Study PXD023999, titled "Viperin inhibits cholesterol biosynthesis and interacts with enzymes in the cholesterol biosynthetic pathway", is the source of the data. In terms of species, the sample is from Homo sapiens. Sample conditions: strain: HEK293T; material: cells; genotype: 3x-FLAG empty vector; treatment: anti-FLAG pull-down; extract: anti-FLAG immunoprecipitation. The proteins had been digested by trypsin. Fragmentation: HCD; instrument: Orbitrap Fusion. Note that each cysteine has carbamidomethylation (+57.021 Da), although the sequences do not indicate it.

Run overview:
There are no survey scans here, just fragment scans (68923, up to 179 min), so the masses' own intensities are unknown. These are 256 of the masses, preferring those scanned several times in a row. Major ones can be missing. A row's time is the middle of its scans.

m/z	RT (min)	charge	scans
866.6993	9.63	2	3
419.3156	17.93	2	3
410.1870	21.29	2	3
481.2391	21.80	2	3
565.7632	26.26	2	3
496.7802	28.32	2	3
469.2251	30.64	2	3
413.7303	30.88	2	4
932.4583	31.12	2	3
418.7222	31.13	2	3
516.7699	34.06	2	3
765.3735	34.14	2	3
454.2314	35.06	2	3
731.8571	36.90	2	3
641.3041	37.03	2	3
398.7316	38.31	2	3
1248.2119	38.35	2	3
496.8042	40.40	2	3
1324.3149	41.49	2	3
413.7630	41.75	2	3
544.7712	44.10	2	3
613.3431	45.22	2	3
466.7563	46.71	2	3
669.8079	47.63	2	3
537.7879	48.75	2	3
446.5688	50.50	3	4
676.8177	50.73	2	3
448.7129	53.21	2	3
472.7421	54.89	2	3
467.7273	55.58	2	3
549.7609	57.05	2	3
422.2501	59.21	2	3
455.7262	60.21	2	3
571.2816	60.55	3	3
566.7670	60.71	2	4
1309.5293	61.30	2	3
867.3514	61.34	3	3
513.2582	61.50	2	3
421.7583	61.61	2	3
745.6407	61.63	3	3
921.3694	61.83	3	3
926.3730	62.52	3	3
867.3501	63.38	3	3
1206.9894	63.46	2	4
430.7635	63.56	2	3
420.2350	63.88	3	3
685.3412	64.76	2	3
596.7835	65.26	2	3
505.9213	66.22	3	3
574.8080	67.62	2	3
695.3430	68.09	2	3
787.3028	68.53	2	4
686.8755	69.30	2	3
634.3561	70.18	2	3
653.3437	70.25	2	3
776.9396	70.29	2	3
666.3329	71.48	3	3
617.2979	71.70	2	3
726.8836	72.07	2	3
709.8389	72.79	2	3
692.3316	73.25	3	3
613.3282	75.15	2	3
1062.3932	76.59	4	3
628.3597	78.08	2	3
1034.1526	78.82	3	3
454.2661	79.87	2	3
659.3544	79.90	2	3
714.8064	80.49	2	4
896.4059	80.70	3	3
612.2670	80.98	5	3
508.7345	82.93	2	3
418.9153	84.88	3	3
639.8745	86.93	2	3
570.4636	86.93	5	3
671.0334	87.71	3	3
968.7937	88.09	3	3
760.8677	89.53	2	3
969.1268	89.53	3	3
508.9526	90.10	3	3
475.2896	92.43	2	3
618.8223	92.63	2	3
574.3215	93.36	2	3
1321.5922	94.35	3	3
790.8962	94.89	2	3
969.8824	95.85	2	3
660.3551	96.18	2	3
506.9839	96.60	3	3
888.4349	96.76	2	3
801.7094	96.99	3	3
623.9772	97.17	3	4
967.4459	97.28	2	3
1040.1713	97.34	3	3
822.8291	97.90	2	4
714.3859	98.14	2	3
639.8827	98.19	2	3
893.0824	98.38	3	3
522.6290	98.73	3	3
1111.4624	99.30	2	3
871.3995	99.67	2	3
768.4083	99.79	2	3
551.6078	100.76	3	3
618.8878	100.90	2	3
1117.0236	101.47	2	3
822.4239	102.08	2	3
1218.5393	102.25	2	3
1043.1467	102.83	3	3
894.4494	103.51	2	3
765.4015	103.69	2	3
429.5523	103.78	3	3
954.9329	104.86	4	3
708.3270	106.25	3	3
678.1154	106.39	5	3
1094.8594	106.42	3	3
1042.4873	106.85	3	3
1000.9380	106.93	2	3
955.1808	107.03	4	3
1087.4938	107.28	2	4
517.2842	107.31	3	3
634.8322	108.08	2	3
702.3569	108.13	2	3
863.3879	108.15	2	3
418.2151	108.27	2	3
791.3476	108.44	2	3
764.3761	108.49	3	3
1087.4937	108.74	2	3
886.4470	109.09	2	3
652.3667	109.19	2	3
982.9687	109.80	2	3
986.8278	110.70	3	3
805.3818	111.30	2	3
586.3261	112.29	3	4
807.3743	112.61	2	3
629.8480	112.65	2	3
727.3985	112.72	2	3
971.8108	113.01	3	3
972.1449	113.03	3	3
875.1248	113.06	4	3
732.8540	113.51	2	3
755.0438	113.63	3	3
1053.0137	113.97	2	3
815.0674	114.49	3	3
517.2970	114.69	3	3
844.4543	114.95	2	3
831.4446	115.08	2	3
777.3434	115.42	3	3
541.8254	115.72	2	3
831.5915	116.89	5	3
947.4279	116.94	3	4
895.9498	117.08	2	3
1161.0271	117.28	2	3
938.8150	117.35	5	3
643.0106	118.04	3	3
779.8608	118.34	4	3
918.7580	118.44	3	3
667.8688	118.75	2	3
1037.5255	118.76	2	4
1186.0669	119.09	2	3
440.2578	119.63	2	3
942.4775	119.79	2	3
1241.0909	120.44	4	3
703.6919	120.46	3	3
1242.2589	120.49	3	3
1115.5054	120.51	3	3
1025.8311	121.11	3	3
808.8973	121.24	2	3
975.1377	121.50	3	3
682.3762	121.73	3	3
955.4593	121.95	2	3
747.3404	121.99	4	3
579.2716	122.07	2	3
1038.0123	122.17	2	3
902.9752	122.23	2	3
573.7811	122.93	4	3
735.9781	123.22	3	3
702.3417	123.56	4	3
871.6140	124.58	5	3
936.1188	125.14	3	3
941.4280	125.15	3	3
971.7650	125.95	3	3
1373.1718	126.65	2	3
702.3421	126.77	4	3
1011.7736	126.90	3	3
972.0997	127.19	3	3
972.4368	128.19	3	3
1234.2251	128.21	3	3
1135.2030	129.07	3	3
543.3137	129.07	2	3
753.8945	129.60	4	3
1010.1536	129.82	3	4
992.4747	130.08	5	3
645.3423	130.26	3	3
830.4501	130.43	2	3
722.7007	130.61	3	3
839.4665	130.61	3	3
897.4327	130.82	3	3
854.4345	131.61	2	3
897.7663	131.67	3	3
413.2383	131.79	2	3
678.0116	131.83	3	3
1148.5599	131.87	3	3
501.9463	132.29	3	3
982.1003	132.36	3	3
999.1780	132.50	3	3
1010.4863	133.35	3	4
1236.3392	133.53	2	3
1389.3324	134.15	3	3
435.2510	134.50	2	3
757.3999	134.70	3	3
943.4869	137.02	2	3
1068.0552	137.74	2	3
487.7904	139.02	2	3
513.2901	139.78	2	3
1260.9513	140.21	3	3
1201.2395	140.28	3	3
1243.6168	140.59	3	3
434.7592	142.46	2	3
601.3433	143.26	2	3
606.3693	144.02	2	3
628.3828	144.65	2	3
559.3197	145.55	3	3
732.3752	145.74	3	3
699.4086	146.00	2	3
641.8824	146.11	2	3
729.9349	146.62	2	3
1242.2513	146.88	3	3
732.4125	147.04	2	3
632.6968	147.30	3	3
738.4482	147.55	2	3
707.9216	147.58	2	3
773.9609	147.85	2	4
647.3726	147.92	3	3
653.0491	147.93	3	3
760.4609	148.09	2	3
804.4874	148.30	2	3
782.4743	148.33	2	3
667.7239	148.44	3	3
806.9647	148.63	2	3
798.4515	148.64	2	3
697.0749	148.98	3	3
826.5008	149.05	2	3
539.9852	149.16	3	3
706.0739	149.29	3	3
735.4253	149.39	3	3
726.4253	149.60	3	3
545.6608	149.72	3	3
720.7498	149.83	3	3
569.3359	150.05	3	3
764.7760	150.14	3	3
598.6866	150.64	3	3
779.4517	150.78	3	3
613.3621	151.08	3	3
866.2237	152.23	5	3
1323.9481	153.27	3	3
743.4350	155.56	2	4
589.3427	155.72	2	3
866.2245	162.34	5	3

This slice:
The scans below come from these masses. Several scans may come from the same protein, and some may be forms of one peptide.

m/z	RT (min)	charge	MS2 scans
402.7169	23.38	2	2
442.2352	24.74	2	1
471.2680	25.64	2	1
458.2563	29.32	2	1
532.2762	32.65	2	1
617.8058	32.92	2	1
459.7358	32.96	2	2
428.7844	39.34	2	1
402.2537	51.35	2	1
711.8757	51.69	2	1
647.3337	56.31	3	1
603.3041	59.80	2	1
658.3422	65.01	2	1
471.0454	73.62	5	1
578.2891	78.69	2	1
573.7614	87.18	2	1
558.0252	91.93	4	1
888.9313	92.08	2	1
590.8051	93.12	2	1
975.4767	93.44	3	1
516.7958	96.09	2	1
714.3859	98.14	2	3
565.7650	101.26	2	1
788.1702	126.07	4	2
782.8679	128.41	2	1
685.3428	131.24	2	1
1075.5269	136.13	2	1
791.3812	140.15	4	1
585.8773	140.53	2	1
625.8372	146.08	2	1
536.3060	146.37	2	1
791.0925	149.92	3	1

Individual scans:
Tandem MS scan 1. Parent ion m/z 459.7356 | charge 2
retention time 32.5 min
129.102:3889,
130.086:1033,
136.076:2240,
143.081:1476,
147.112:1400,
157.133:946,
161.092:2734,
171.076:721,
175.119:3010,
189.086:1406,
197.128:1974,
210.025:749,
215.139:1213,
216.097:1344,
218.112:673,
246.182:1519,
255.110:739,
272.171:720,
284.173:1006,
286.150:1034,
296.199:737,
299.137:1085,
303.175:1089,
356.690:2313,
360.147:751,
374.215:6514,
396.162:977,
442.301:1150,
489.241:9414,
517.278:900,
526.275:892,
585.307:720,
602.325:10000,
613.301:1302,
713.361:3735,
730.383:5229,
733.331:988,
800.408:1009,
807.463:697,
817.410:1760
Best match: TSQIDAQR
Conf.: confident, 99%
From: THO complex subunit 4 (ALYREF, Q86V81)
Ions assigned: 161.09 [a(2)], 171.08 [b(2)-H2O], 175.12 [y(1)], 189.09 [b(2)], 216.10 [int. SQ], 286.15 [y(2)-NH3], 299.14 [b(3)-H2O], 303.18 [y(2)], 356.69 [y(6)-H2O(2+)], 374.22 [y(3)], 489.24 [y(4)], 602.33 [y(5)], 713.36 [y(6)-NH3], 730.38 [y(6)], 817.41 [y(7)]

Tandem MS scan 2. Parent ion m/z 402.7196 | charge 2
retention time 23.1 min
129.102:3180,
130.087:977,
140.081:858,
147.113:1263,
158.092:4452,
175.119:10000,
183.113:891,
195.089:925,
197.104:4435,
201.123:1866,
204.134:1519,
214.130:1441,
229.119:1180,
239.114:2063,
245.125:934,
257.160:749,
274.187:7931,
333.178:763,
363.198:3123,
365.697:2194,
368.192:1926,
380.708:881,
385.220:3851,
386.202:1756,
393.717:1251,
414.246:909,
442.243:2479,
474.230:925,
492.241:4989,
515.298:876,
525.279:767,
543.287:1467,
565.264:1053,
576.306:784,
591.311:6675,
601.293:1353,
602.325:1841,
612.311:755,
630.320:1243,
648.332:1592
Best match: GRVETSR
Conf.: confident, 99%
From: Matrin-3 (MATR3, P43243)
Ions assigned: 158.09 [y(1)-NH3], 175.12 [y(1)], 197.10 [b(2)-NH3], 201.12 [int. VE-CO], 214.13 [b(2)], 229.12 [int. VE], 245.13 [y(2)-NH3], 363.20 [y(3)], 365.70 [y(6)-NH3(2+)], 385.22 [int. RVE], 393.72 [p-H2O(2+)], 414.25 [a(4)], 442.24 [b(4)], 474.23 [y(4)-H2O], 492.24 [y(4)], 515.30 [a(5)], 525.28 [b(5)-H2O], 543.29 [b(5)], 591.31 [y(5)], 602.33 [a(6)], 612.31 [b(6)-H2O], 630.32 [b(6)]

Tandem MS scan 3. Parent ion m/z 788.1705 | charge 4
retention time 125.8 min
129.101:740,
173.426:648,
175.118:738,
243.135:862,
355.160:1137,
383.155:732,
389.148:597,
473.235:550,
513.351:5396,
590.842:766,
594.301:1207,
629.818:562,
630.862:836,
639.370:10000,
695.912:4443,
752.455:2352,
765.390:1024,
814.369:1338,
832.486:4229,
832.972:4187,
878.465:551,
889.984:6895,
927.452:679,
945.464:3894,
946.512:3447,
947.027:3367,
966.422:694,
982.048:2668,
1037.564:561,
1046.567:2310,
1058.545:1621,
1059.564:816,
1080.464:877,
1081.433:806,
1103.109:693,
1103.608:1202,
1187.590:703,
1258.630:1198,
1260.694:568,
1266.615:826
Best match: KDGNASGTTLLEALDCILPPTRPTDKPLR
Conf.: fairly confident, 90%
From: Elongation factor 1-alpha 1 (EEF1A1, P68104) (or a close relative)
Ions assigned: 175.12 [y(1)], 243.14 [int. LE], 389.15 [int. LDC], 473.24 [b(10)(2+)], 513.35 [y(4)], 590.84 [y(10)(2+)], 594.30 [b(12)(2+)], 629.82 [b(13)(2+)], 630.86 [y(11)-NH3(2+)], 639.37 [y(11)(2+)], 695.91 [y(12)(2+)], 752.46 [y(13)(2+)], 814.37 [b(9)-H2O], 889.98 [y(15)(2+)], 927.45 [b(10)-H2O], 945.46 [b(10)], 982.05 [y(17)(2+)], 1037.56 [y(18)-H2O(2+)], 1046.57 [y(18)(2+)], 1058.55 [b(11)], 1103.11 [y(19)(2+)], 1103.61 [y(19)(2+)+i], 1187.59 [b(12)], 1258.63 [b(13)], 1260.69 [y(22)(2+)]

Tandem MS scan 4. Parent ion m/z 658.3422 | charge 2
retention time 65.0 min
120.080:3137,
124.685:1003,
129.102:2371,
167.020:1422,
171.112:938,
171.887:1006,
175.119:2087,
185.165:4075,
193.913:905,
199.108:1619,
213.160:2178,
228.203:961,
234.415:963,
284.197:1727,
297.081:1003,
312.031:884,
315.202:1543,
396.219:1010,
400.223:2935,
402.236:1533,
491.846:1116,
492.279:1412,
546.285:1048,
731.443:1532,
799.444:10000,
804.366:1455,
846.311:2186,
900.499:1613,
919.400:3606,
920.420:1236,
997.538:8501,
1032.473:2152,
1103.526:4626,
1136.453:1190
Best match: VIAIDSDAESPAK
Conf.: confident, 99%
From: Retinoblastoma-like protein 1 (RBL1, P28749)
Ions assigned: 129.10 [y(1)-H2O], 185.17 [a(2)], 213.16 [b(2)], 284.20 [b(3)], 315.20 [y(3)], 402.24 [y(4)], 804.37 [y(8)], 919.40 [y(9)], 1032.47 [y(10)], 1103.53 [y(11)]

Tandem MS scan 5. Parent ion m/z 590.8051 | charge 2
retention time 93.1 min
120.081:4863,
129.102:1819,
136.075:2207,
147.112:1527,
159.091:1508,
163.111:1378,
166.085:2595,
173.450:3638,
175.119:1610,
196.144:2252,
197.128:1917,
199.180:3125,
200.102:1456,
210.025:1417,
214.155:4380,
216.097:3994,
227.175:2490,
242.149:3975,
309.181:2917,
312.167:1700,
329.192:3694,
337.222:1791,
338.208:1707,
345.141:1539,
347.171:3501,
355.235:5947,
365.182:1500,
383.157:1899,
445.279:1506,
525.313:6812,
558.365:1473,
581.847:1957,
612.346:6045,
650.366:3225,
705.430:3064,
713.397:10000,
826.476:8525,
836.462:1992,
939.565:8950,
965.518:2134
Best match: TNEMFINAIK
Conf.: confident, 99%
From: Brefeldin A-inhibited guanine nucleotide-exchange protein 1 (ARFGEF1, Q9Y6D6)
Ions assigned: 120.08 [immonium F], 129.10 [y(1)-H2O], 147.11 [y(1)], 216.10 [b(2)], 345.14 [b(3)], 445.28 [y(4)], 558.37 [y(5)], 705.43 [y(6)], 836.46 [y(7)], 965.52 [y(8)]
Apparently also in the isolation window: QLLLTSPVPGR, charge 2, m/z 590.86; its peaks: 175.12 [y(1)], 242.15 [b(2)], 329.19 [y(3)], 355.24 [b(3)], 525.31 [y(5)], 612.35 [y(6)], 713.40 [y(7)], 826.48 [y(8)], 939.57 [y(9)]

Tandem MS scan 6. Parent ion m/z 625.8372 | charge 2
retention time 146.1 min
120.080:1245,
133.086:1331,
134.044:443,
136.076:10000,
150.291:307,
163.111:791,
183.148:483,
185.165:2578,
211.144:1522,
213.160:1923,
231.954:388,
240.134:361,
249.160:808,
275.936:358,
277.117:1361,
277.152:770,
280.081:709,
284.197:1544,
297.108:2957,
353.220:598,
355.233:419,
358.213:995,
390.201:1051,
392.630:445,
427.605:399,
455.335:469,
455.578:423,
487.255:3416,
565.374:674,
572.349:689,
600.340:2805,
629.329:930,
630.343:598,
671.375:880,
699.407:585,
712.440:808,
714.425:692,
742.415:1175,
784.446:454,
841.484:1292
Best match: LVAAPLFELYD
Conf.: confident, 99%
From: Cleavage and polyadenylation specificity factor subunit 5 (NUDT21, O43809)
Ions assigned: 120.08 [immonium F], 134.04 [y(1)], 136.08 [immonium Y], 183.15 [int. PL-CO], 185.17 [a(2)], 211.14 [int. PL], 213.16 [b(2)], 240.13 [int. AAP], 249.16 [int. LY-CO], 277.12 [int. FE], 277.15 [int. LY], 284.20 [b(3)], 297.11 [y(2)], 353.22 [int. AAPL], 355.23 [b(4)], 358.21 [int. PLF], 390.20 [int. LFE], 487.26 [int. PLFE], 565.37 [b(6)], 600.34 [int. PLFEL], 712.44 [b(7)], 841.48 [b(8)]

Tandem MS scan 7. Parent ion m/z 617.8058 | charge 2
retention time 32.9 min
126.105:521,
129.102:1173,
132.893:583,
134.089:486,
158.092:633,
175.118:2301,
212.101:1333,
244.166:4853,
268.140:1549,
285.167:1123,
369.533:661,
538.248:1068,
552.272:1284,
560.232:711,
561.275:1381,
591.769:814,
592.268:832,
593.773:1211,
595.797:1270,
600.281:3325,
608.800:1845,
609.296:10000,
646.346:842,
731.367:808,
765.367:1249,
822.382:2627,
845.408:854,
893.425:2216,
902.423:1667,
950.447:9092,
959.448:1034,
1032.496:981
Best match: NR[+14.0157]GAGGFGGGGGTR
Conf.: fairly confident, 90%
From: THO complex subunit 4 (ALYREF, Q86V81)
Ions assigned: 158.09 [y(1)-NH3], 175.12 [y(1)], 268.14 [b(2)-NH3], 285.17 [b(2)], 552.27 [y(13)-NH3(2+)], 561.28 [y(7)], 608.80 [p-H2O(2+)], 609.30 [p-NH3(2+)], 731.37 [b(8)], 765.37 [y(9)], 822.38 [y(10)], 845.41 [b(10)], 893.43 [y(11)], 902.42 [b(11)], 950.45 [y(12)], 959.45 [b(12)]

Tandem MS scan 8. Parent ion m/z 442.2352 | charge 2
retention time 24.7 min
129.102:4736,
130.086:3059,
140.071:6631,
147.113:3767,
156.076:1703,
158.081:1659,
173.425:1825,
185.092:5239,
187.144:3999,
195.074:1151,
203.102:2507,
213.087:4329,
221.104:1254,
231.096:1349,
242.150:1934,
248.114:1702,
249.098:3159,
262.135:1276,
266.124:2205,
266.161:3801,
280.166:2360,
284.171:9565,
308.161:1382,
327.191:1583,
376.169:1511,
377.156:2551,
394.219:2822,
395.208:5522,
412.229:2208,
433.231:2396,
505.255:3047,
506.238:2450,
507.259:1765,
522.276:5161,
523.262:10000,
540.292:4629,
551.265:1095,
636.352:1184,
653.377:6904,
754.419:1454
Best match: ETLQQHK
Conf.: confident, 99%
From: Endoplasmin (HSP90B1, P14625) (or a close relative)
Ions assigned: 129.10 [y(1)-H2O], 130.09 [y(1)-NH3], 147.11 [y(1)], 203.10 [a(2)], 213.09 [b(2)-H2O], 231.10 [b(2)], 242.15 [int. LQ], 262.14 [y(4)-NH3(2+)], 266.12 [int. QH], 266.16 [y(2)-H2O], 284.17 [y(2)], 327.19 [y(5)(2+)], 394.22 [y(3)-H2O], 395.21 [y(3)-NH3], 412.23 [y(3)], 433.23 [p-H2O(2+)], 522.28 [y(4)-H2O], 523.26 [y(4)-NH3], 540.29 [y(4)], 636.35 [y(5)-NH3], 653.38 [y(5)], 754.42 [y(6)]

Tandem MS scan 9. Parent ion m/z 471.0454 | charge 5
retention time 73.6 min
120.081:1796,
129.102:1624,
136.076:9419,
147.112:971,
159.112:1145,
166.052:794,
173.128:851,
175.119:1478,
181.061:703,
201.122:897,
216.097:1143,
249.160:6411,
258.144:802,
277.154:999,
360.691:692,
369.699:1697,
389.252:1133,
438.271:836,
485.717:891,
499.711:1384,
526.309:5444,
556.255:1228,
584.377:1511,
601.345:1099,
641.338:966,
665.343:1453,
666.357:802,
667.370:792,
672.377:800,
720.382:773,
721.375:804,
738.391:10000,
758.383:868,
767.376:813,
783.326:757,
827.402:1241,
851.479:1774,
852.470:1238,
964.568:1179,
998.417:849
Best match: LYISQESDKDAHLIPDHTIR
Conf.: fairly confident, 90%
From: Phosphatidylinositol 4-kinase alpha (PI4KA, P42356)
Ions assigned: 136.08 [immonium Y], 173.13 [int. IS-CO], 175.12 [y(1)], 201.12 [int. IS], 216.10 [int. SQ], 249.16 [a(2)], 277.15 [b(2)], 360.69 [y(6)-H2O(2+)], 369.70 [y(6)(2+)], 389.25 [y(3)], 526.31 [y(4)], 641.34 [y(5)], 720.38 [y(6)-H2O], 721.38 [y(6)-NH3], 738.39 [y(6)], 851.48 [y(7)], 964.57 [y(8)]

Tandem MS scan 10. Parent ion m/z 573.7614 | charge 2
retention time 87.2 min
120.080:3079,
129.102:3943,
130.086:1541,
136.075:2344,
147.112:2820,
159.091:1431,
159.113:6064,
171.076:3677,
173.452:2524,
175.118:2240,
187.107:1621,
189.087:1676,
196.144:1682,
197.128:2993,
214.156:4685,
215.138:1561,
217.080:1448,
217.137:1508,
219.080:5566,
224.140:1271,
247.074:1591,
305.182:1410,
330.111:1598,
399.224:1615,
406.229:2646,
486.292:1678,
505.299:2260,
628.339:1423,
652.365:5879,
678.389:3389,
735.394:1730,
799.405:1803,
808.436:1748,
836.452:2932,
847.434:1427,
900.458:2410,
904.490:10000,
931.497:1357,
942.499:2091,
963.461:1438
Best match: DMTM[+15.9949]FVTASK
Conf.: confident, 99%
From: Eukaryotic translation initiation factor 3 subunit I (EIF3I, Q13347)
Ions assigned: 120.08 [immonium F], 129.10 [y(1)-H2O], 130.09 [y(1)-NH3], 147.11 [y(1)], 219.08 [a(2)], 247.07 [b(2)], 305.18 [y(3)], 330.11 [b(3)-H2O], 406.23 [y(4)], 505.30 [y(5)], 652.37 [y(6)], 799.41 [y(7)], 836.45 [y(8)-CH4SO], 900.46 [y(8)]

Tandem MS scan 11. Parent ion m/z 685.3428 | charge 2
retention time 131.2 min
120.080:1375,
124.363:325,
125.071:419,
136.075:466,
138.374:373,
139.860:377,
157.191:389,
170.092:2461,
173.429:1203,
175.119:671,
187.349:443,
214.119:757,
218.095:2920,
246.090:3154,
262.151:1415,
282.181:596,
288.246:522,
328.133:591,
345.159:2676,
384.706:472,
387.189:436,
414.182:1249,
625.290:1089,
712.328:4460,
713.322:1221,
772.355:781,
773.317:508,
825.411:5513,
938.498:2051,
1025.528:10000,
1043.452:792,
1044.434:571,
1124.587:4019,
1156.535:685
Best match: NMVSILSSFESR
Conf.: confident, 99%
From: Exocyst complex component 7 (EXOC7, Q9UPT5)
Ions assigned: 120.08 [immonium F], 175.12 [y(1)], 218.10 [a(2)], 246.09 [b(2)], 262.15 [y(2)], 328.13 [b(3)-NH3], 345.16 [b(3)], 414.18 [b(4)-H2O], 625.29 [y(5)], 712.33 [y(6)], 825.41 [y(7)], 938.50 [y(8)], 1025.53 [y(9)], 1124.59 [y(10)]

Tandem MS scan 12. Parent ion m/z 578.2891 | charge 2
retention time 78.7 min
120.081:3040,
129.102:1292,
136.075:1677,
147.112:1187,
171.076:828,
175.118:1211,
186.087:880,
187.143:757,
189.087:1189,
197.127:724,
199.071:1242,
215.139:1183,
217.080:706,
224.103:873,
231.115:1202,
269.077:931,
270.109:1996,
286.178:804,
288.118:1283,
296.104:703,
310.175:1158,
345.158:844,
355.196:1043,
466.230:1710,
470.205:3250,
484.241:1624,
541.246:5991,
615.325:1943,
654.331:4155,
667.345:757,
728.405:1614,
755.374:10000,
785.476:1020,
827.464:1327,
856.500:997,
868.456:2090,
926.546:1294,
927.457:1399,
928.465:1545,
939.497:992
Best match: ESALTLACYK
Conf.: confident, 99%
From: Ankyrin repeat domain-containing protein 17 (ANKRD17, O75179) (or a close relative)
Ions assigned: 129.10 [y(1)-H2O], 136.08 [immonium Y], 147.11 [y(1)], 187.14 [int. LT-CO], 189.09 [a(2)], 197.13 [int. LT-H2O], 199.07 [b(2)-H2O], 215.14 [int. LT], 217.08 [b(2)], 270.11 [b(3)-H2O], 286.18 [int. ALT], 288.12 [b(3)], 310.18 [y(2)], 345.16 [int. LAC], 470.21 [y(3)], 484.24 [b(5)-H2O], 541.25 [y(4)], 615.33 [b(6)], 654.33 [y(5)], 755.37 [y(6)], 868.46 [y(7)], 939.50 [y(8)]

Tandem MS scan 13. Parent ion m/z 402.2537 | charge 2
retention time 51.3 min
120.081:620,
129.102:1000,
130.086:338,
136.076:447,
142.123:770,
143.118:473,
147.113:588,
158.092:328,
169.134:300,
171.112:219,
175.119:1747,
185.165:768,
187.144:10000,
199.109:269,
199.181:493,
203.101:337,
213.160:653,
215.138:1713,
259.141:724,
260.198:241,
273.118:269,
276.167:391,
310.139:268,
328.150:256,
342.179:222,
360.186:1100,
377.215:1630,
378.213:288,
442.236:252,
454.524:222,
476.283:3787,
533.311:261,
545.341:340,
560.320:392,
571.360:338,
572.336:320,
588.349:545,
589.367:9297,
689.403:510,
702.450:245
Best match: TIIVTTR
Conf.: confident, 99%
From: UDP-N-acetylglucosamine--peptide N-acetylglucosaminyltransferase 110 kDa subunit (OGT, O15294)
Ions assigned: 158.09 [y(1)-NH3], 175.12 [y(1)], 185.17 [int. IV-CO], 187.14 [a(2)], 203.10 [int. TT], 213.16 [int. IV], 215.14 [b(2)], 259.14 [y(2)-NH3], 276.17 [y(2)], 360.19 [y(3)-NH3], 377.22 [y(3)], 476.28 [y(4)], 571.36 [y(5)-H2O], 572.34 [y(5)-NH3], 589.37 [y(5)], 702.45 [y(6)]

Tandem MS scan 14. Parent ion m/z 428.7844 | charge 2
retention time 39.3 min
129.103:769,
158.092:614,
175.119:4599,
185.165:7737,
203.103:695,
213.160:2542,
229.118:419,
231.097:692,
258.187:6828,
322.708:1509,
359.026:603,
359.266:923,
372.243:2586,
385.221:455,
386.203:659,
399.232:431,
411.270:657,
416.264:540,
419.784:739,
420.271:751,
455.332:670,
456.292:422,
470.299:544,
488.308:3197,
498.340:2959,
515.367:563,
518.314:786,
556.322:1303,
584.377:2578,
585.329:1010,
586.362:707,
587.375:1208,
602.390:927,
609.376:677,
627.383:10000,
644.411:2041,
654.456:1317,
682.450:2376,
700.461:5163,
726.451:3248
Best match: LVKLDLR
Conf.: leaning, 70%
Alternatives: other - doubtful, 30%
From: Kinesin-like protein KIF20A (KIF20A, O95235), if the peptide is right
Ions assigned: 158.09 [y(1)-NH3], 175.12 [y(1)], 185.17 [a(2)], 213.16 [b(2)], 229.12 [int. LD], 322.71 [y(5)(2+)], 372.24 [y(6)(2+)], 385.22 [y(3)-H2O], 386.20 [y(3)-NH3], 419.78 [p-H2O(2+)], 420.27 [p-NH3(2+)], 470.30 [int. KLDL], 627.38 [y(5)-NH3], 644.41 [y(5)], 654.46 [a(6)], 682.45 [b(6)], 726.45 [y(6)-NH3]

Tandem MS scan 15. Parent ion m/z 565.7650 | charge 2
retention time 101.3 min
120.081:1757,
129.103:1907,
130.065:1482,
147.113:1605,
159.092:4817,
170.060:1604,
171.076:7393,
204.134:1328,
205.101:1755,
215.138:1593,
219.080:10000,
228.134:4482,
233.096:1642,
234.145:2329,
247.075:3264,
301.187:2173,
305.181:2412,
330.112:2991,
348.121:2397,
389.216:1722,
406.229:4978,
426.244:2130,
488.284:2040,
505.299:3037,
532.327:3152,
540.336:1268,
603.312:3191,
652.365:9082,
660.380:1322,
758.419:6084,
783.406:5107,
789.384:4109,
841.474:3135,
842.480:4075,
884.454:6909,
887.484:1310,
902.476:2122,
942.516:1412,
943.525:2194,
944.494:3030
Relative to scan 10, this peptide measures about 15.99 Da lighter. Shared peaks include that scan's b(2), y(1), y(3), y(4), y(5) and y(6). Moved by the same mass: that scan's y(7) to 783.41, y(8) to 884.45.
Best match: DMTMFVTASK
Conf.: confident, 99%
From: Eukaryotic translation initiation factor 3 subunit I (EIF3I, Q13347)
Ions assigned: 120.08 [immonium F], 129.10 [y(1)-H2O], 147.11 [y(1)], 205.10 [int. MT-CO], 219.08 [a(2)], 233.10 [int. MT], 234.15 [y(2)], 247.08 [b(2)], 305.18 [y(3)], 330.11 [b(3)-H2O], 348.12 [b(3)], 406.23 [y(4)], 505.30 [y(5)], 652.37 [y(6)], 783.41 [y(7)], 884.45 [y(8)]

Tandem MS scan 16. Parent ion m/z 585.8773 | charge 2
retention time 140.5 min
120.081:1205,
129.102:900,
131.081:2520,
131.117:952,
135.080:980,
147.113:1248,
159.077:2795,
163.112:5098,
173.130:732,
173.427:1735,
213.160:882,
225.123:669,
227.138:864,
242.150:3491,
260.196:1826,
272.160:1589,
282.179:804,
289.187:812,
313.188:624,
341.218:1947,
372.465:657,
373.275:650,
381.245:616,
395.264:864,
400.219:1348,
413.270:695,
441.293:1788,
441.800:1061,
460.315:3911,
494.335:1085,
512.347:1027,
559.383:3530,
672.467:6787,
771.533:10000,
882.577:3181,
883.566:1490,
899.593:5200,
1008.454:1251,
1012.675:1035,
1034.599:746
Best match: SALQVLVSILK
Conf.: confident, 99%
From: Condensin-2 complex subunit D3 (NCAPD3, P42695)
Ions assigned: 129.10 [y(1)-H2O], 131.08 [a(2)], 147.11 [y(1)], 159.08 [b(2)], 213.16 [int. VL], 242.15 [int. LQ], 260.20 [y(2)], 272.16 [b(3)], 313.19 [int. ALQ], 341.22 [int. LQV], 400.22 [b(4)], 441.29 [y(8)-H2O(2+)], 460.32 [y(4)], 559.38 [y(5)], 672.47 [y(6)], 771.53 [y(7)], 899.59 [y(8)], 1012.68 [y(9)]

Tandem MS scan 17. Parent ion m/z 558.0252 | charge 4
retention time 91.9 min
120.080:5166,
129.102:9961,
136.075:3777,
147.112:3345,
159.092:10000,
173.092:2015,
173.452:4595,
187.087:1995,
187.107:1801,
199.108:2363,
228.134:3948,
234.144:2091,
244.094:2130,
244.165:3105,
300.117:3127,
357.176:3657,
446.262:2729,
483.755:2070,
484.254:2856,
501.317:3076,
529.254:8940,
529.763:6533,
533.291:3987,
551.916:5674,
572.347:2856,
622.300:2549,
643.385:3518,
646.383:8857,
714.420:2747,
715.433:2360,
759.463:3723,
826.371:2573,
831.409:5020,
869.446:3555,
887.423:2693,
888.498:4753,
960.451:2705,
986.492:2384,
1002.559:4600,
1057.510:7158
Best match: MKPSDLSQVWPEANQHFSK
Conf.: fairly confident, 90%
From: CCR4-NOT transcription complex subunit 1 (CNOT1, A5YKK6)
Ions assigned: 120.08 [immonium F], 129.10 [y(1)-H2O], 147.11 [y(1)], 159.09 [immonium W], 234.14 [y(2)], 300.12 [int. PSD], 529.25 [y(9)(2+)], 622.30 [y(10)(2+)], 831.41 [y(7)], 887.42 [b(8)], 960.45 [y(8)], 986.49 [b(9)], 1057.51 [y(9)]

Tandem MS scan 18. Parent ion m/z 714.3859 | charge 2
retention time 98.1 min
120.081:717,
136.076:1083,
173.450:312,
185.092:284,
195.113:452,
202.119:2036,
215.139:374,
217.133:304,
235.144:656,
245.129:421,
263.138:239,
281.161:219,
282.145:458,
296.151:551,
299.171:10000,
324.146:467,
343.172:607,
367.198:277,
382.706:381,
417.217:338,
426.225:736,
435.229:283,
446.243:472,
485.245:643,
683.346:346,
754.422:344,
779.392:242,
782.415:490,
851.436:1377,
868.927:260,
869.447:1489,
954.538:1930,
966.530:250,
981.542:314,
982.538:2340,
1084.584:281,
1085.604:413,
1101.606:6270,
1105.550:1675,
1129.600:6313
Best match: unknown

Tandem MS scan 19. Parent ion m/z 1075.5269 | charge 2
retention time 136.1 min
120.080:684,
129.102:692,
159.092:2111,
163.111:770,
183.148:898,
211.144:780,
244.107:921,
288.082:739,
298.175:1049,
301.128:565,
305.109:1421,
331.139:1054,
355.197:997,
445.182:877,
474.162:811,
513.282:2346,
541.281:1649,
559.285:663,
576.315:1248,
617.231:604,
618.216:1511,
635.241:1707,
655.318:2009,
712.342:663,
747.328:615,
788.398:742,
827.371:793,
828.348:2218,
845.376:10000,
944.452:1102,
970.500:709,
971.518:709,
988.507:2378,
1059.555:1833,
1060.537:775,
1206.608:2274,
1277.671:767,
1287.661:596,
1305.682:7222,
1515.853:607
Best match: KIGYNPDTVAFVPISGWNGD
Conf.: fairly confident, 90%
From: Elongation factor 1-alpha 1 (EEF1A1, P68104) (or a close relative)
Ions assigned: 120.08 [immonium F], 159.09 [immonium W], 183.15 [int. PI-CO], 211.14 [int. PI], 244.11 [int. GW], 288.08 [y(3)-NH3], 298.18 [int. PIS], 301.13 [int. WN], 305.11 [y(3)], 331.14 [int. SGW], 355.20 [int. PISG], 445.18 [int. SGWN], 474.16 [y(4)-NH3], 559.29 [b(5)-NH3], 576.32 [b(5)], 617.23 [y(6)-H2O], 618.22 [y(6)-NH3], 635.24 [y(6)], 655.32 [int. PISGWN], 788.40 [b(7)], 827.37 [y(8)-H2O], 828.35 [y(8)-NH3], 845.38 [y(8)], 944.45 [y(9)], 970.50 [b(9)-H2O], 988.51 [b(9)], 1059.56 [b(10)], 1206.61 [b(11)], 1287.66 [b(12)-H2O], 1305.68 [b(12)]

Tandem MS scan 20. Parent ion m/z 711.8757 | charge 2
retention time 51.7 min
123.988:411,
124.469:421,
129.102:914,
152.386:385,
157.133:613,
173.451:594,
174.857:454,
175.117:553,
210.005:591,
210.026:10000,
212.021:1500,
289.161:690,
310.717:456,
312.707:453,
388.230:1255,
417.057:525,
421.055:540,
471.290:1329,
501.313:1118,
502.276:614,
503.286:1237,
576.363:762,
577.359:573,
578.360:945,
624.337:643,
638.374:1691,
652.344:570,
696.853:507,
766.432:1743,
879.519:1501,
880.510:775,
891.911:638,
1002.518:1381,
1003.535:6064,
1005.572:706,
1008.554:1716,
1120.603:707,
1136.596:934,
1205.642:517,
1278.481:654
Best match: ASQQEIQHIVNR
Conf.: confident, 99%
From: CCR4-NOT transcription complex subunit 1 (CNOT1, A5YKK6)
Ions assigned: 175.12 [y(1)], 289.16 [y(2)], 388.23 [y(3)], 501.31 [y(4)], 624.34 [y(10)-NH3(2+)], 638.37 [y(5)], 766.43 [y(6)], 879.52 [y(7)], 1008.55 [y(8)], 1136.60 [y(9)]

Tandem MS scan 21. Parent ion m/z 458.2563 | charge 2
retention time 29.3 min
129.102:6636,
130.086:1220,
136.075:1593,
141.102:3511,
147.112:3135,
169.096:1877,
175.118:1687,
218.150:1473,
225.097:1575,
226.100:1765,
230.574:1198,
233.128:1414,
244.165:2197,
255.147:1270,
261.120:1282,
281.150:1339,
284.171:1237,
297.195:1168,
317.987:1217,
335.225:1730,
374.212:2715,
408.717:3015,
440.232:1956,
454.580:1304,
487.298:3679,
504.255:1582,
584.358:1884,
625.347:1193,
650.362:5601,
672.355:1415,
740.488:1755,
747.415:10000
Best match: PAPYSRPK
Conf.: confident, 99%
From: THO complex subunit 4 (ALYREF, Q86V81)
Ions assigned: 129.10 [y(1)-H2O], 130.09 [y(1)-NH3], 136.08 [immonium Y], 141.10 [a(2)], 147.11 [y(1)], 169.10 [b(2)], 244.17 [y(2)], 374.21 [y(6)(2+)], 487.30 [y(4)], 504.26 [int. PYSR], 650.36 [y(5)], 672.36 [b(6)], 747.42 [y(6)]

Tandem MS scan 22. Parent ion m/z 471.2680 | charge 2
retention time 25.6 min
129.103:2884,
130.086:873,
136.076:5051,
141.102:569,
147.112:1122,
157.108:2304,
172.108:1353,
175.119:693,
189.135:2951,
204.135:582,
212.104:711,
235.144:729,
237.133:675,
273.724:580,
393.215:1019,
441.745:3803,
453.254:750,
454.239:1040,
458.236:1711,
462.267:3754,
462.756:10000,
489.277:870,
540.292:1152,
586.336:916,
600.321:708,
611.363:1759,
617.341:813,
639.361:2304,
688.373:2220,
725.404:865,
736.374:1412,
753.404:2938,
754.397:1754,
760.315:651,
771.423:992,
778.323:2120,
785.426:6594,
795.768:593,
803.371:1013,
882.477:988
Best match: RPAQSVNR[+14.0157]
Conf.: fairly confident, 90%
From: THO complex subunit 4 (ALYREF, Q86V81)
Ions assigned: 172.11 [y(1)-NH3], 189.14 [y(1)], 237.13 [b(2)-NH3], 393.22 [y(7)(2+)], 453.25 [b(4)], 462.27 [p-H2O(2+)], 462.76 [p-NH3(2+)], 489.28 [y(4)], 540.29 [b(5)], 600.32 [y(5)-NH3], 611.36 [a(6)], 617.34 [y(5)], 639.36 [b(6)], 688.37 [y(6)], 725.40 [a(7)], 736.37 [b(7)-NH3], 753.40 [b(7)], 785.43 [y(7)]

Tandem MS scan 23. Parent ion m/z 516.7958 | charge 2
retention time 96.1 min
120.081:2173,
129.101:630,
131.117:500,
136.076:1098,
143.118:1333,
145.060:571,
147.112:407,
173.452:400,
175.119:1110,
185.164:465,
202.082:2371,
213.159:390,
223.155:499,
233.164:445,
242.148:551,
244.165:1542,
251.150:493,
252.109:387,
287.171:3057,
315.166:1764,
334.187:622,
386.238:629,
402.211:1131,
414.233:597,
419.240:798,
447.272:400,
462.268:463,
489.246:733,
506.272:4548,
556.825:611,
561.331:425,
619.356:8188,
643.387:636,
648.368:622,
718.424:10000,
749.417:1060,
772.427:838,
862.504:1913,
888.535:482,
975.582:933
Best match: SGGIVISPFR
Conf.: confident, 99%
From: Coiled-coil domain-containing protein 6 (CCDC6, Q16204)
Ions assigned: 120.08 [immonium F], 145.06 [b(2)], 175.12 [y(1)], 185.16 [int. IV-CO], 202.08 [b(3)], 213.16 [int. IV], 287.17 [a(4)], 315.17 [b(4)], 386.24 [a(5)], 402.21 [y(3)-NH3], 414.23 [b(5)], 419.24 [y(3)], 489.25 [y(4)-NH3], 506.27 [y(4)], 619.36 [y(5)], 718.42 [y(6)], 888.54 [y(8)]

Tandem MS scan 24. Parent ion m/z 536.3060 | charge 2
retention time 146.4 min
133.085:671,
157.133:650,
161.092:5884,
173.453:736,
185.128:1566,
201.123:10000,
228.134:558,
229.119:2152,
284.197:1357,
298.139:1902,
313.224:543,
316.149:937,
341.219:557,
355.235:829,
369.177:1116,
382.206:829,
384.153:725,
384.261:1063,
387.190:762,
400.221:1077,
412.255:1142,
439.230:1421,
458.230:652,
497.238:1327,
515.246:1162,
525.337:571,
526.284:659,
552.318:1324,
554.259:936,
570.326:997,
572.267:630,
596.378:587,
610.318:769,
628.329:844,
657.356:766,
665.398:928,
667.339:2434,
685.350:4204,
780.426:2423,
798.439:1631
Best match: DLSAAGIGLLAA
Conf.: confident, 99%
From: Matrin-3 (MATR3, P43243)
Ions assigned: 157.13 [int. LA-CO], 161.09 [y(2)], 185.13 [int. LA], 201.12 [a(2)], 228.13 [int. GIG], 229.12 [b(2)], 284.20 [int. IGL], 298.14 [b(3)-H2O], 316.15 [b(3)], 341.22 [int. GIGL], 355.24 [int. GLLA], 369.18 [b(4)-H2O], 387.19 [b(4)], 458.23 [b(5)], 497.24 [b(6)-H2O], 515.25 [b(6)], 610.32 [b(7)-H2O], 628.33 [b(7)], 657.36 [a(8)], 667.34 [b(8)-H2O], 685.35 [b(8)], 780.43 [b(9)-H2O], 798.44 [b(9)]

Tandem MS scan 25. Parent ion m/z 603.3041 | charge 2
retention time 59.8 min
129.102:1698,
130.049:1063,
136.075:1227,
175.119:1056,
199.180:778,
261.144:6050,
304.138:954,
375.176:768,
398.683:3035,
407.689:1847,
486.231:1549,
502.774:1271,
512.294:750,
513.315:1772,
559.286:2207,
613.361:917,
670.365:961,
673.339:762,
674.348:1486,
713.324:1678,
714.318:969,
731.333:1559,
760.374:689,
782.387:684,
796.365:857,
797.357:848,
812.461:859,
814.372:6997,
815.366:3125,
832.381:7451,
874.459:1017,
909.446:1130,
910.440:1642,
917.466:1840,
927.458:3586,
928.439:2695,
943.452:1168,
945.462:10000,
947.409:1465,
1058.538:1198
Best match: KDGNASGTTLLE
Conf.: fairly confident, 90%
From: Elongation factor 1-alpha 1 (EEF1A1, P68104) (or a close relative)
Ions assigned: 130.05 [y(1)-H2O], 261.14 [y(2)], 407.69 [b(9)-H2O(2+)], 486.23 [b(5)], 713.32 [b(8)-H2O], 731.33 [b(8)], 814.37 [b(9)-H2O], 832.38 [b(9)], 917.47 [a(10)], 927.46 [b(10)-H2O], 928.44 [b(10)-NH3], 945.46 [b(10)], 1058.54 [b(11)]

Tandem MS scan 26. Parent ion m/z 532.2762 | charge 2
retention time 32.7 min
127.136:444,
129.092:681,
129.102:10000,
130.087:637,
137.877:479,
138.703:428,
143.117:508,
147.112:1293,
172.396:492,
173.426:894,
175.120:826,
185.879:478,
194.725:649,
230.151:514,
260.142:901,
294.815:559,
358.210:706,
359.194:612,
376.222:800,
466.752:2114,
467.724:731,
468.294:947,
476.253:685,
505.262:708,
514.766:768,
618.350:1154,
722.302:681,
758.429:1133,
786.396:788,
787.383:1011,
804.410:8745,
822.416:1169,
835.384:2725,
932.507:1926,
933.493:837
Best match: MKGELEQTK
Conf.: confident, 99%
From: Pre-mRNA-splicing regulator WTAP (WTAP, Q15007)
Ions assigned: 129.10 [y(1)-H2O], 130.09 [y(1)-NH3], 147.11 [y(1)], 230.15 [y(2)-H2O], 260.14 [b(2)], 358.21 [y(3)-H2O], 359.19 [y(3)-NH3], 376.22 [y(3)], 466.75 [y(8)(2+)], 505.26 [y(4)], 618.35 [y(5)], 786.40 [y(7)-H2O], 787.38 [y(7)-NH3], 804.41 [y(7)], 932.51 [y(8)]

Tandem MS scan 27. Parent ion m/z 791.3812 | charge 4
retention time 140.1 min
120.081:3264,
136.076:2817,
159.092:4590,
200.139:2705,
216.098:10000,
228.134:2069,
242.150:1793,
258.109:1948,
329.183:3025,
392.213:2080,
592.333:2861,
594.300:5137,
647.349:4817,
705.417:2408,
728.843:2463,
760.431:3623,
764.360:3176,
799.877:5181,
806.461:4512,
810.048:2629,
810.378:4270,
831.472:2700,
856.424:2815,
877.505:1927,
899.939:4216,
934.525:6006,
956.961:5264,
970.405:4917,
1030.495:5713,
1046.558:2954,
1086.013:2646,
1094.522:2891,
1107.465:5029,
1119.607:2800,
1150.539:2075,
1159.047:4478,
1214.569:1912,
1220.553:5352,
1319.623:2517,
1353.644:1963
Best match: TNLEFLQEQFNSIAAHVLHCTDSGFGAR
Conf.: confident, 99%
From: Large proline-rich protein BAG6 (BAG6, P46379)
Ions assigned: 120.08 [immonium F], 200.14 [int. NL-CO], 216.10 [b(2)], 228.13 [int. NL], 242.15 [int. LQ], 258.11 [int. QE], 329.18 [b(3)], 594.30 [y(6)], 728.84 [y(13)(2+)], 764.36 [y(14)(2+)], 799.88 [y(15)(2+)], 810.38 [y(8)], 856.42 [y(16)(2+)], 899.94 [y(17)(2+)], 956.96 [y(18)(2+)], 970.41 [y(9)], 1030.50 [y(19)(2+)], 1086.01 [y(20)-NH3(2+)], 1094.52 [y(20)(2+)], 1107.47 [y(10)], 1150.54 [y(21)-NH3(2+)], 1159.05 [y(21)(2+)], 1214.57 [y(22)-NH3(2+)], 1220.55 [y(11)], 1319.62 [y(12)]

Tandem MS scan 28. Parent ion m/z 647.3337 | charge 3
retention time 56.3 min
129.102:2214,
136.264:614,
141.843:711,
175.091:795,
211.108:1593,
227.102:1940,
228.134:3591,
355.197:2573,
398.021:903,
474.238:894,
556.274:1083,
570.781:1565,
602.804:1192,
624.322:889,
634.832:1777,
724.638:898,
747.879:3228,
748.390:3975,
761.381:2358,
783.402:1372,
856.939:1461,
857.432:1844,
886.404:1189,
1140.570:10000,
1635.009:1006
Best match: VQFAPEKPGPQPSAETTR
Conf.: fairly confident, 90%
From: Beta-arrestin-2 (ARRB2, P32121)
Ions assigned: 211.11 [b(2)-NH3], 227.10 [int. PE], 228.13 [b(2)], 355.20 [int. PEK], 570.78 [y(11)(2+)], 634.83 [y(12)(2+)], 747.88 [y(14)(2+)], 761.38 [y(7)], 783.40 [y(15)(2+)], 856.94 [y(16)(2+)], 1140.57 [y(11)]

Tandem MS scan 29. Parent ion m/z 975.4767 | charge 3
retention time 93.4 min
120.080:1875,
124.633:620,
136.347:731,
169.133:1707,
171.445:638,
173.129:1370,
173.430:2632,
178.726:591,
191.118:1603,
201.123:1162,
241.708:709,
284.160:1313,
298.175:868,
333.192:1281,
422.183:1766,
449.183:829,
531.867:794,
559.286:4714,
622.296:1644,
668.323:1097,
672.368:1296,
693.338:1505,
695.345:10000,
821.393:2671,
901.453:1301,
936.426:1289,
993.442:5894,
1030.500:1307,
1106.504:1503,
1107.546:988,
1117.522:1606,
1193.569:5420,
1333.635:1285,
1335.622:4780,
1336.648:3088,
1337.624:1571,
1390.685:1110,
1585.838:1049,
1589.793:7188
Best match: not identified

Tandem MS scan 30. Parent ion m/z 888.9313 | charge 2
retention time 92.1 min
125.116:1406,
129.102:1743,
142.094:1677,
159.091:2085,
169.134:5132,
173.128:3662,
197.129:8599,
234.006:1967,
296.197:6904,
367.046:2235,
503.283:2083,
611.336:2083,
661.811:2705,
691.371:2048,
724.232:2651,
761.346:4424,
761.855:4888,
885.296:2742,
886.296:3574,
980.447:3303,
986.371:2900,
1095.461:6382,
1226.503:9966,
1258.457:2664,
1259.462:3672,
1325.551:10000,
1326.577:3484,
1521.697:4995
Best match: GVVPVVMDCESTVQEK
Conf.: fairly confident, 90%
From: Condensin-2 complex subunit D3 (NCAPD3, P42695)
Ions assigned: 129.10 [a(2)], 169.13 [int. VP-CO], 197.13 [int. VP], 296.20 [int. VVP], 503.28 [y(4)], 691.37 [y(6)], 761.35 [y(13)(2+)], 980.45 [y(8)], 1095.46 [y(9)], 1226.50 [y(10)], 1325.55 [y(11)], 1521.70 [y(13)]

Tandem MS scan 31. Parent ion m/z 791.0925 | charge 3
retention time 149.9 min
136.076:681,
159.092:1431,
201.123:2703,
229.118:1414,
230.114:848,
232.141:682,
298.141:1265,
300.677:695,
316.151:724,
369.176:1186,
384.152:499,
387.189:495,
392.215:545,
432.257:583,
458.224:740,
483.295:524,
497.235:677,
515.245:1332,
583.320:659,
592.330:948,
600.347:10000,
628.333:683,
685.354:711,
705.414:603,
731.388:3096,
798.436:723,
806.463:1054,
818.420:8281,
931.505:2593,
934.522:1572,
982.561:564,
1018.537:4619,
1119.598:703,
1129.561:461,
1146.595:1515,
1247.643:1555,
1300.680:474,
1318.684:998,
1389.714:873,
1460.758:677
Compared with scan 24, this peptide measures about 1299.66 Da heavier. Shared peaks include scan 24's b(2), b(3), b(4), b(5), b(6), b(7), b(8) and b(9). Moved by the same mass: scan 24's y(2) to 1460.76 (y(15) here).
Best match: DLSAAGIGLLAAATQSLSMPASLGR
Conf.: confident, 99%
From: Matrin-3 (MATR3, P43243)
Ions assigned: 201.12 [a(2)], 229.12 [b(2)], 230.11 [int. TQ], 232.14 [y(2)], 298.14 [b(3)-H2O], 300.68 [y(6)(2+)], 316.15 [b(3)], 369.18 [b(4)-H2O], 387.19 [b(4)], 432.26 [y(4)], 458.22 [b(5)], 497.24 [b(6)-H2O], 515.25 [b(6)], 583.32 [y(6)-NH3], 600.35 [y(6)], 628.33 [b(7)], 685.35 [b(8)], 731.39 [y(7)], 798.44 [b(9)], 818.42 [y(8)], 931.51 [y(9)], 982.56 [b(11)], 1018.54 [y(10)], 1129.56 [y(11)-NH3], 1146.60 [y(11)], 1247.64 [y(12)], 1300.68 [y(13)-H2O], 1318.68 [y(13)], 1389.71 [y(14)], 1460.76 [y(15)]

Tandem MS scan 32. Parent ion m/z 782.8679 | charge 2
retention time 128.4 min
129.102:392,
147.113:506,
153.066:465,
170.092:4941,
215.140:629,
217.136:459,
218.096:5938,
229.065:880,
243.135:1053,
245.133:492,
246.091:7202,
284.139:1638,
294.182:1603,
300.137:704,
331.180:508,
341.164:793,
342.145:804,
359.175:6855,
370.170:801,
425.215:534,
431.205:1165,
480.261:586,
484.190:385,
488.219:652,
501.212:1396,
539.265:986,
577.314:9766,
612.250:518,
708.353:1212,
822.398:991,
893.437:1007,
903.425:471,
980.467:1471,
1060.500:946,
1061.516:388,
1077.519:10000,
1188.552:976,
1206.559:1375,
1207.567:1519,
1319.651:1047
Best match: NMLEPSANMPWFK
Conf.: confident, 99%
From: Elongation factor 1-alpha 1 (EEF1A1, P68104) (or a close relative)
Ions assigned: 129.10 [y(1)-H2O], 147.11 [y(1)], 215.14 [int. LE-CO], 217.14 [int. ML-CO], 218.10 [a(2)], 229.07 [b(2)-NH3], 243.14 [int. LE], 245.13 [int. ML], 246.09 [b(2)], 284.14 [int. PW], 294.18 [y(2)], 331.18 [a(3)], 341.16 [b(3)-H2O], 342.15 [b(3)-NH3], 359.18 [b(3)], 370.17 [int. PSAN], 431.21 [int. PWF], 480.26 [y(3)], 488.22 [b(4)], 501.21 [int. PSANM], 539.27 [y(9)(2+)], 577.31 [y(4)], 708.35 [y(5)], 822.40 [y(6)], 893.44 [y(7)], 980.47 [y(8)], 1060.50 [y(9)-NH3], 1077.52 [y(9)], 1188.55 [y(10)-H2O], 1206.56 [y(10)], 1207.57 [y(10)+i], 1319.65 [y(11)]

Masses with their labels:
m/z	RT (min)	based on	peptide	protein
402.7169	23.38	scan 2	GRVETSR	MATR3
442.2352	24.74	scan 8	ETLQQHK	HSP90B1 (or a close relative)
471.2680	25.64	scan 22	RPAQSVNR[+14.0157]	ALYREF
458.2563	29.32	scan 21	PAPYSRPK	ALYREF
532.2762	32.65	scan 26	MKGELEQTK	WTAP
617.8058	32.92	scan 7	NR[+14.0157]GAGGFGGGGGTR	ALYREF
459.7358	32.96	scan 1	TSQIDAQR	ALYREF
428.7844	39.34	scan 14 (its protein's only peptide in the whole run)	LVKLDLR (uncertain)	KIF20A, if the peptide is right (rests on one peptide)
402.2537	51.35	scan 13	TIIVTTR	OGT
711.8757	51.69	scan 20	ASQQEIQHIVNR	CNOT1
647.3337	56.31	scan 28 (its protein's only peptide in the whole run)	VQFAPEKPGPQPSAETTR	ARRB2 (rests on one peptide)
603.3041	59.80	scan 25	KDGNASGTTLLE	EEF1A1 (or a close relative)
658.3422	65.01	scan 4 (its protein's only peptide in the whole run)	VIAIDSDAESPAK	RBL1 (rests on one peptide)
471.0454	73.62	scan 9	LYISQESDKDAHLIPDHTIR	PI4KA
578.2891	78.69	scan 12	ESALTLACYK	ANKRD17 (or a close relative)
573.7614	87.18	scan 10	DMTM[+15.9949]FVTASK	EIF3I
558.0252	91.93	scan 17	MKPSDLSQVWPEANQHFSK	CNOT1
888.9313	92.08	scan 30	GVVPVVMDCESTVQEK	NCAPD3
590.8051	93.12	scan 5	TNEMFINAIK	ARFGEF1
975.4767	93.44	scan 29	not assigned	-
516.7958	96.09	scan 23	SGGIVISPFR	CCDC6
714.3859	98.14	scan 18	not assigned	-
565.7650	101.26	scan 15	DMTMFVTASK	EIF3I
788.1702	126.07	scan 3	KDGNASGTTLLEALDCILPPTRPTDKPLR	EEF1A1 (or a close relative)
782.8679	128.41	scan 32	NMLEPSANMPWFK	EEF1A1 (or a close relative)
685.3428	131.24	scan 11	NMVSILSSFESR	EXOC7
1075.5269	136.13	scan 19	KIGYNPDTVAFVPISGWNGD	EEF1A1 (or a close relative)
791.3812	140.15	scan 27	TNLEFLQEQFNSIAAHVLHCTDSGFGAR	BAG6
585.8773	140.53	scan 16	SALQVLVSILK	NCAPD3
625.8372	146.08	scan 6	LVAAPLFELYD	NUDT21
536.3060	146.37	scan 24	DLSAAGIGLLAA	MATR3
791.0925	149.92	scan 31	DLSAAGIGLLAAATQSLSMPASLGR	MATR3

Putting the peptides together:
- Scans 1, 7, 21 and 22: 4 peptides of THO complex subunit 4 (ALYREF, Q86V81). These scans cover residues 74-81, 182-197 and 203-216 of its 257 residues.
- Scans 2, 24 and 31: 3 peptides of Matrin-3 (MATR3, P43243). These scans cover residues 20-44 and 392-398 of its 847 residues.
- Scans 3, 19, 25 and 32: 4 peptides of Elongation factor 1-alpha 1 (EEF1A1, P68104). These scans cover residues 180-212 and 219-247 of its 462 residues. Each could also come from a close relative.
- Scans 16 and 30: 2 peptides of Condensin-2 complex subunit D3 (NCAPD3, P42695). These scans cover residues 560-570 and 623-638 of its 1498 residues.
- Scans 17 and 20: 2 peptides of CCR4-NOT transcription complex subunit 1 (CNOT1, A5YKK6). These scans cover residues 27-38 and 824-842 of its 2376 residues.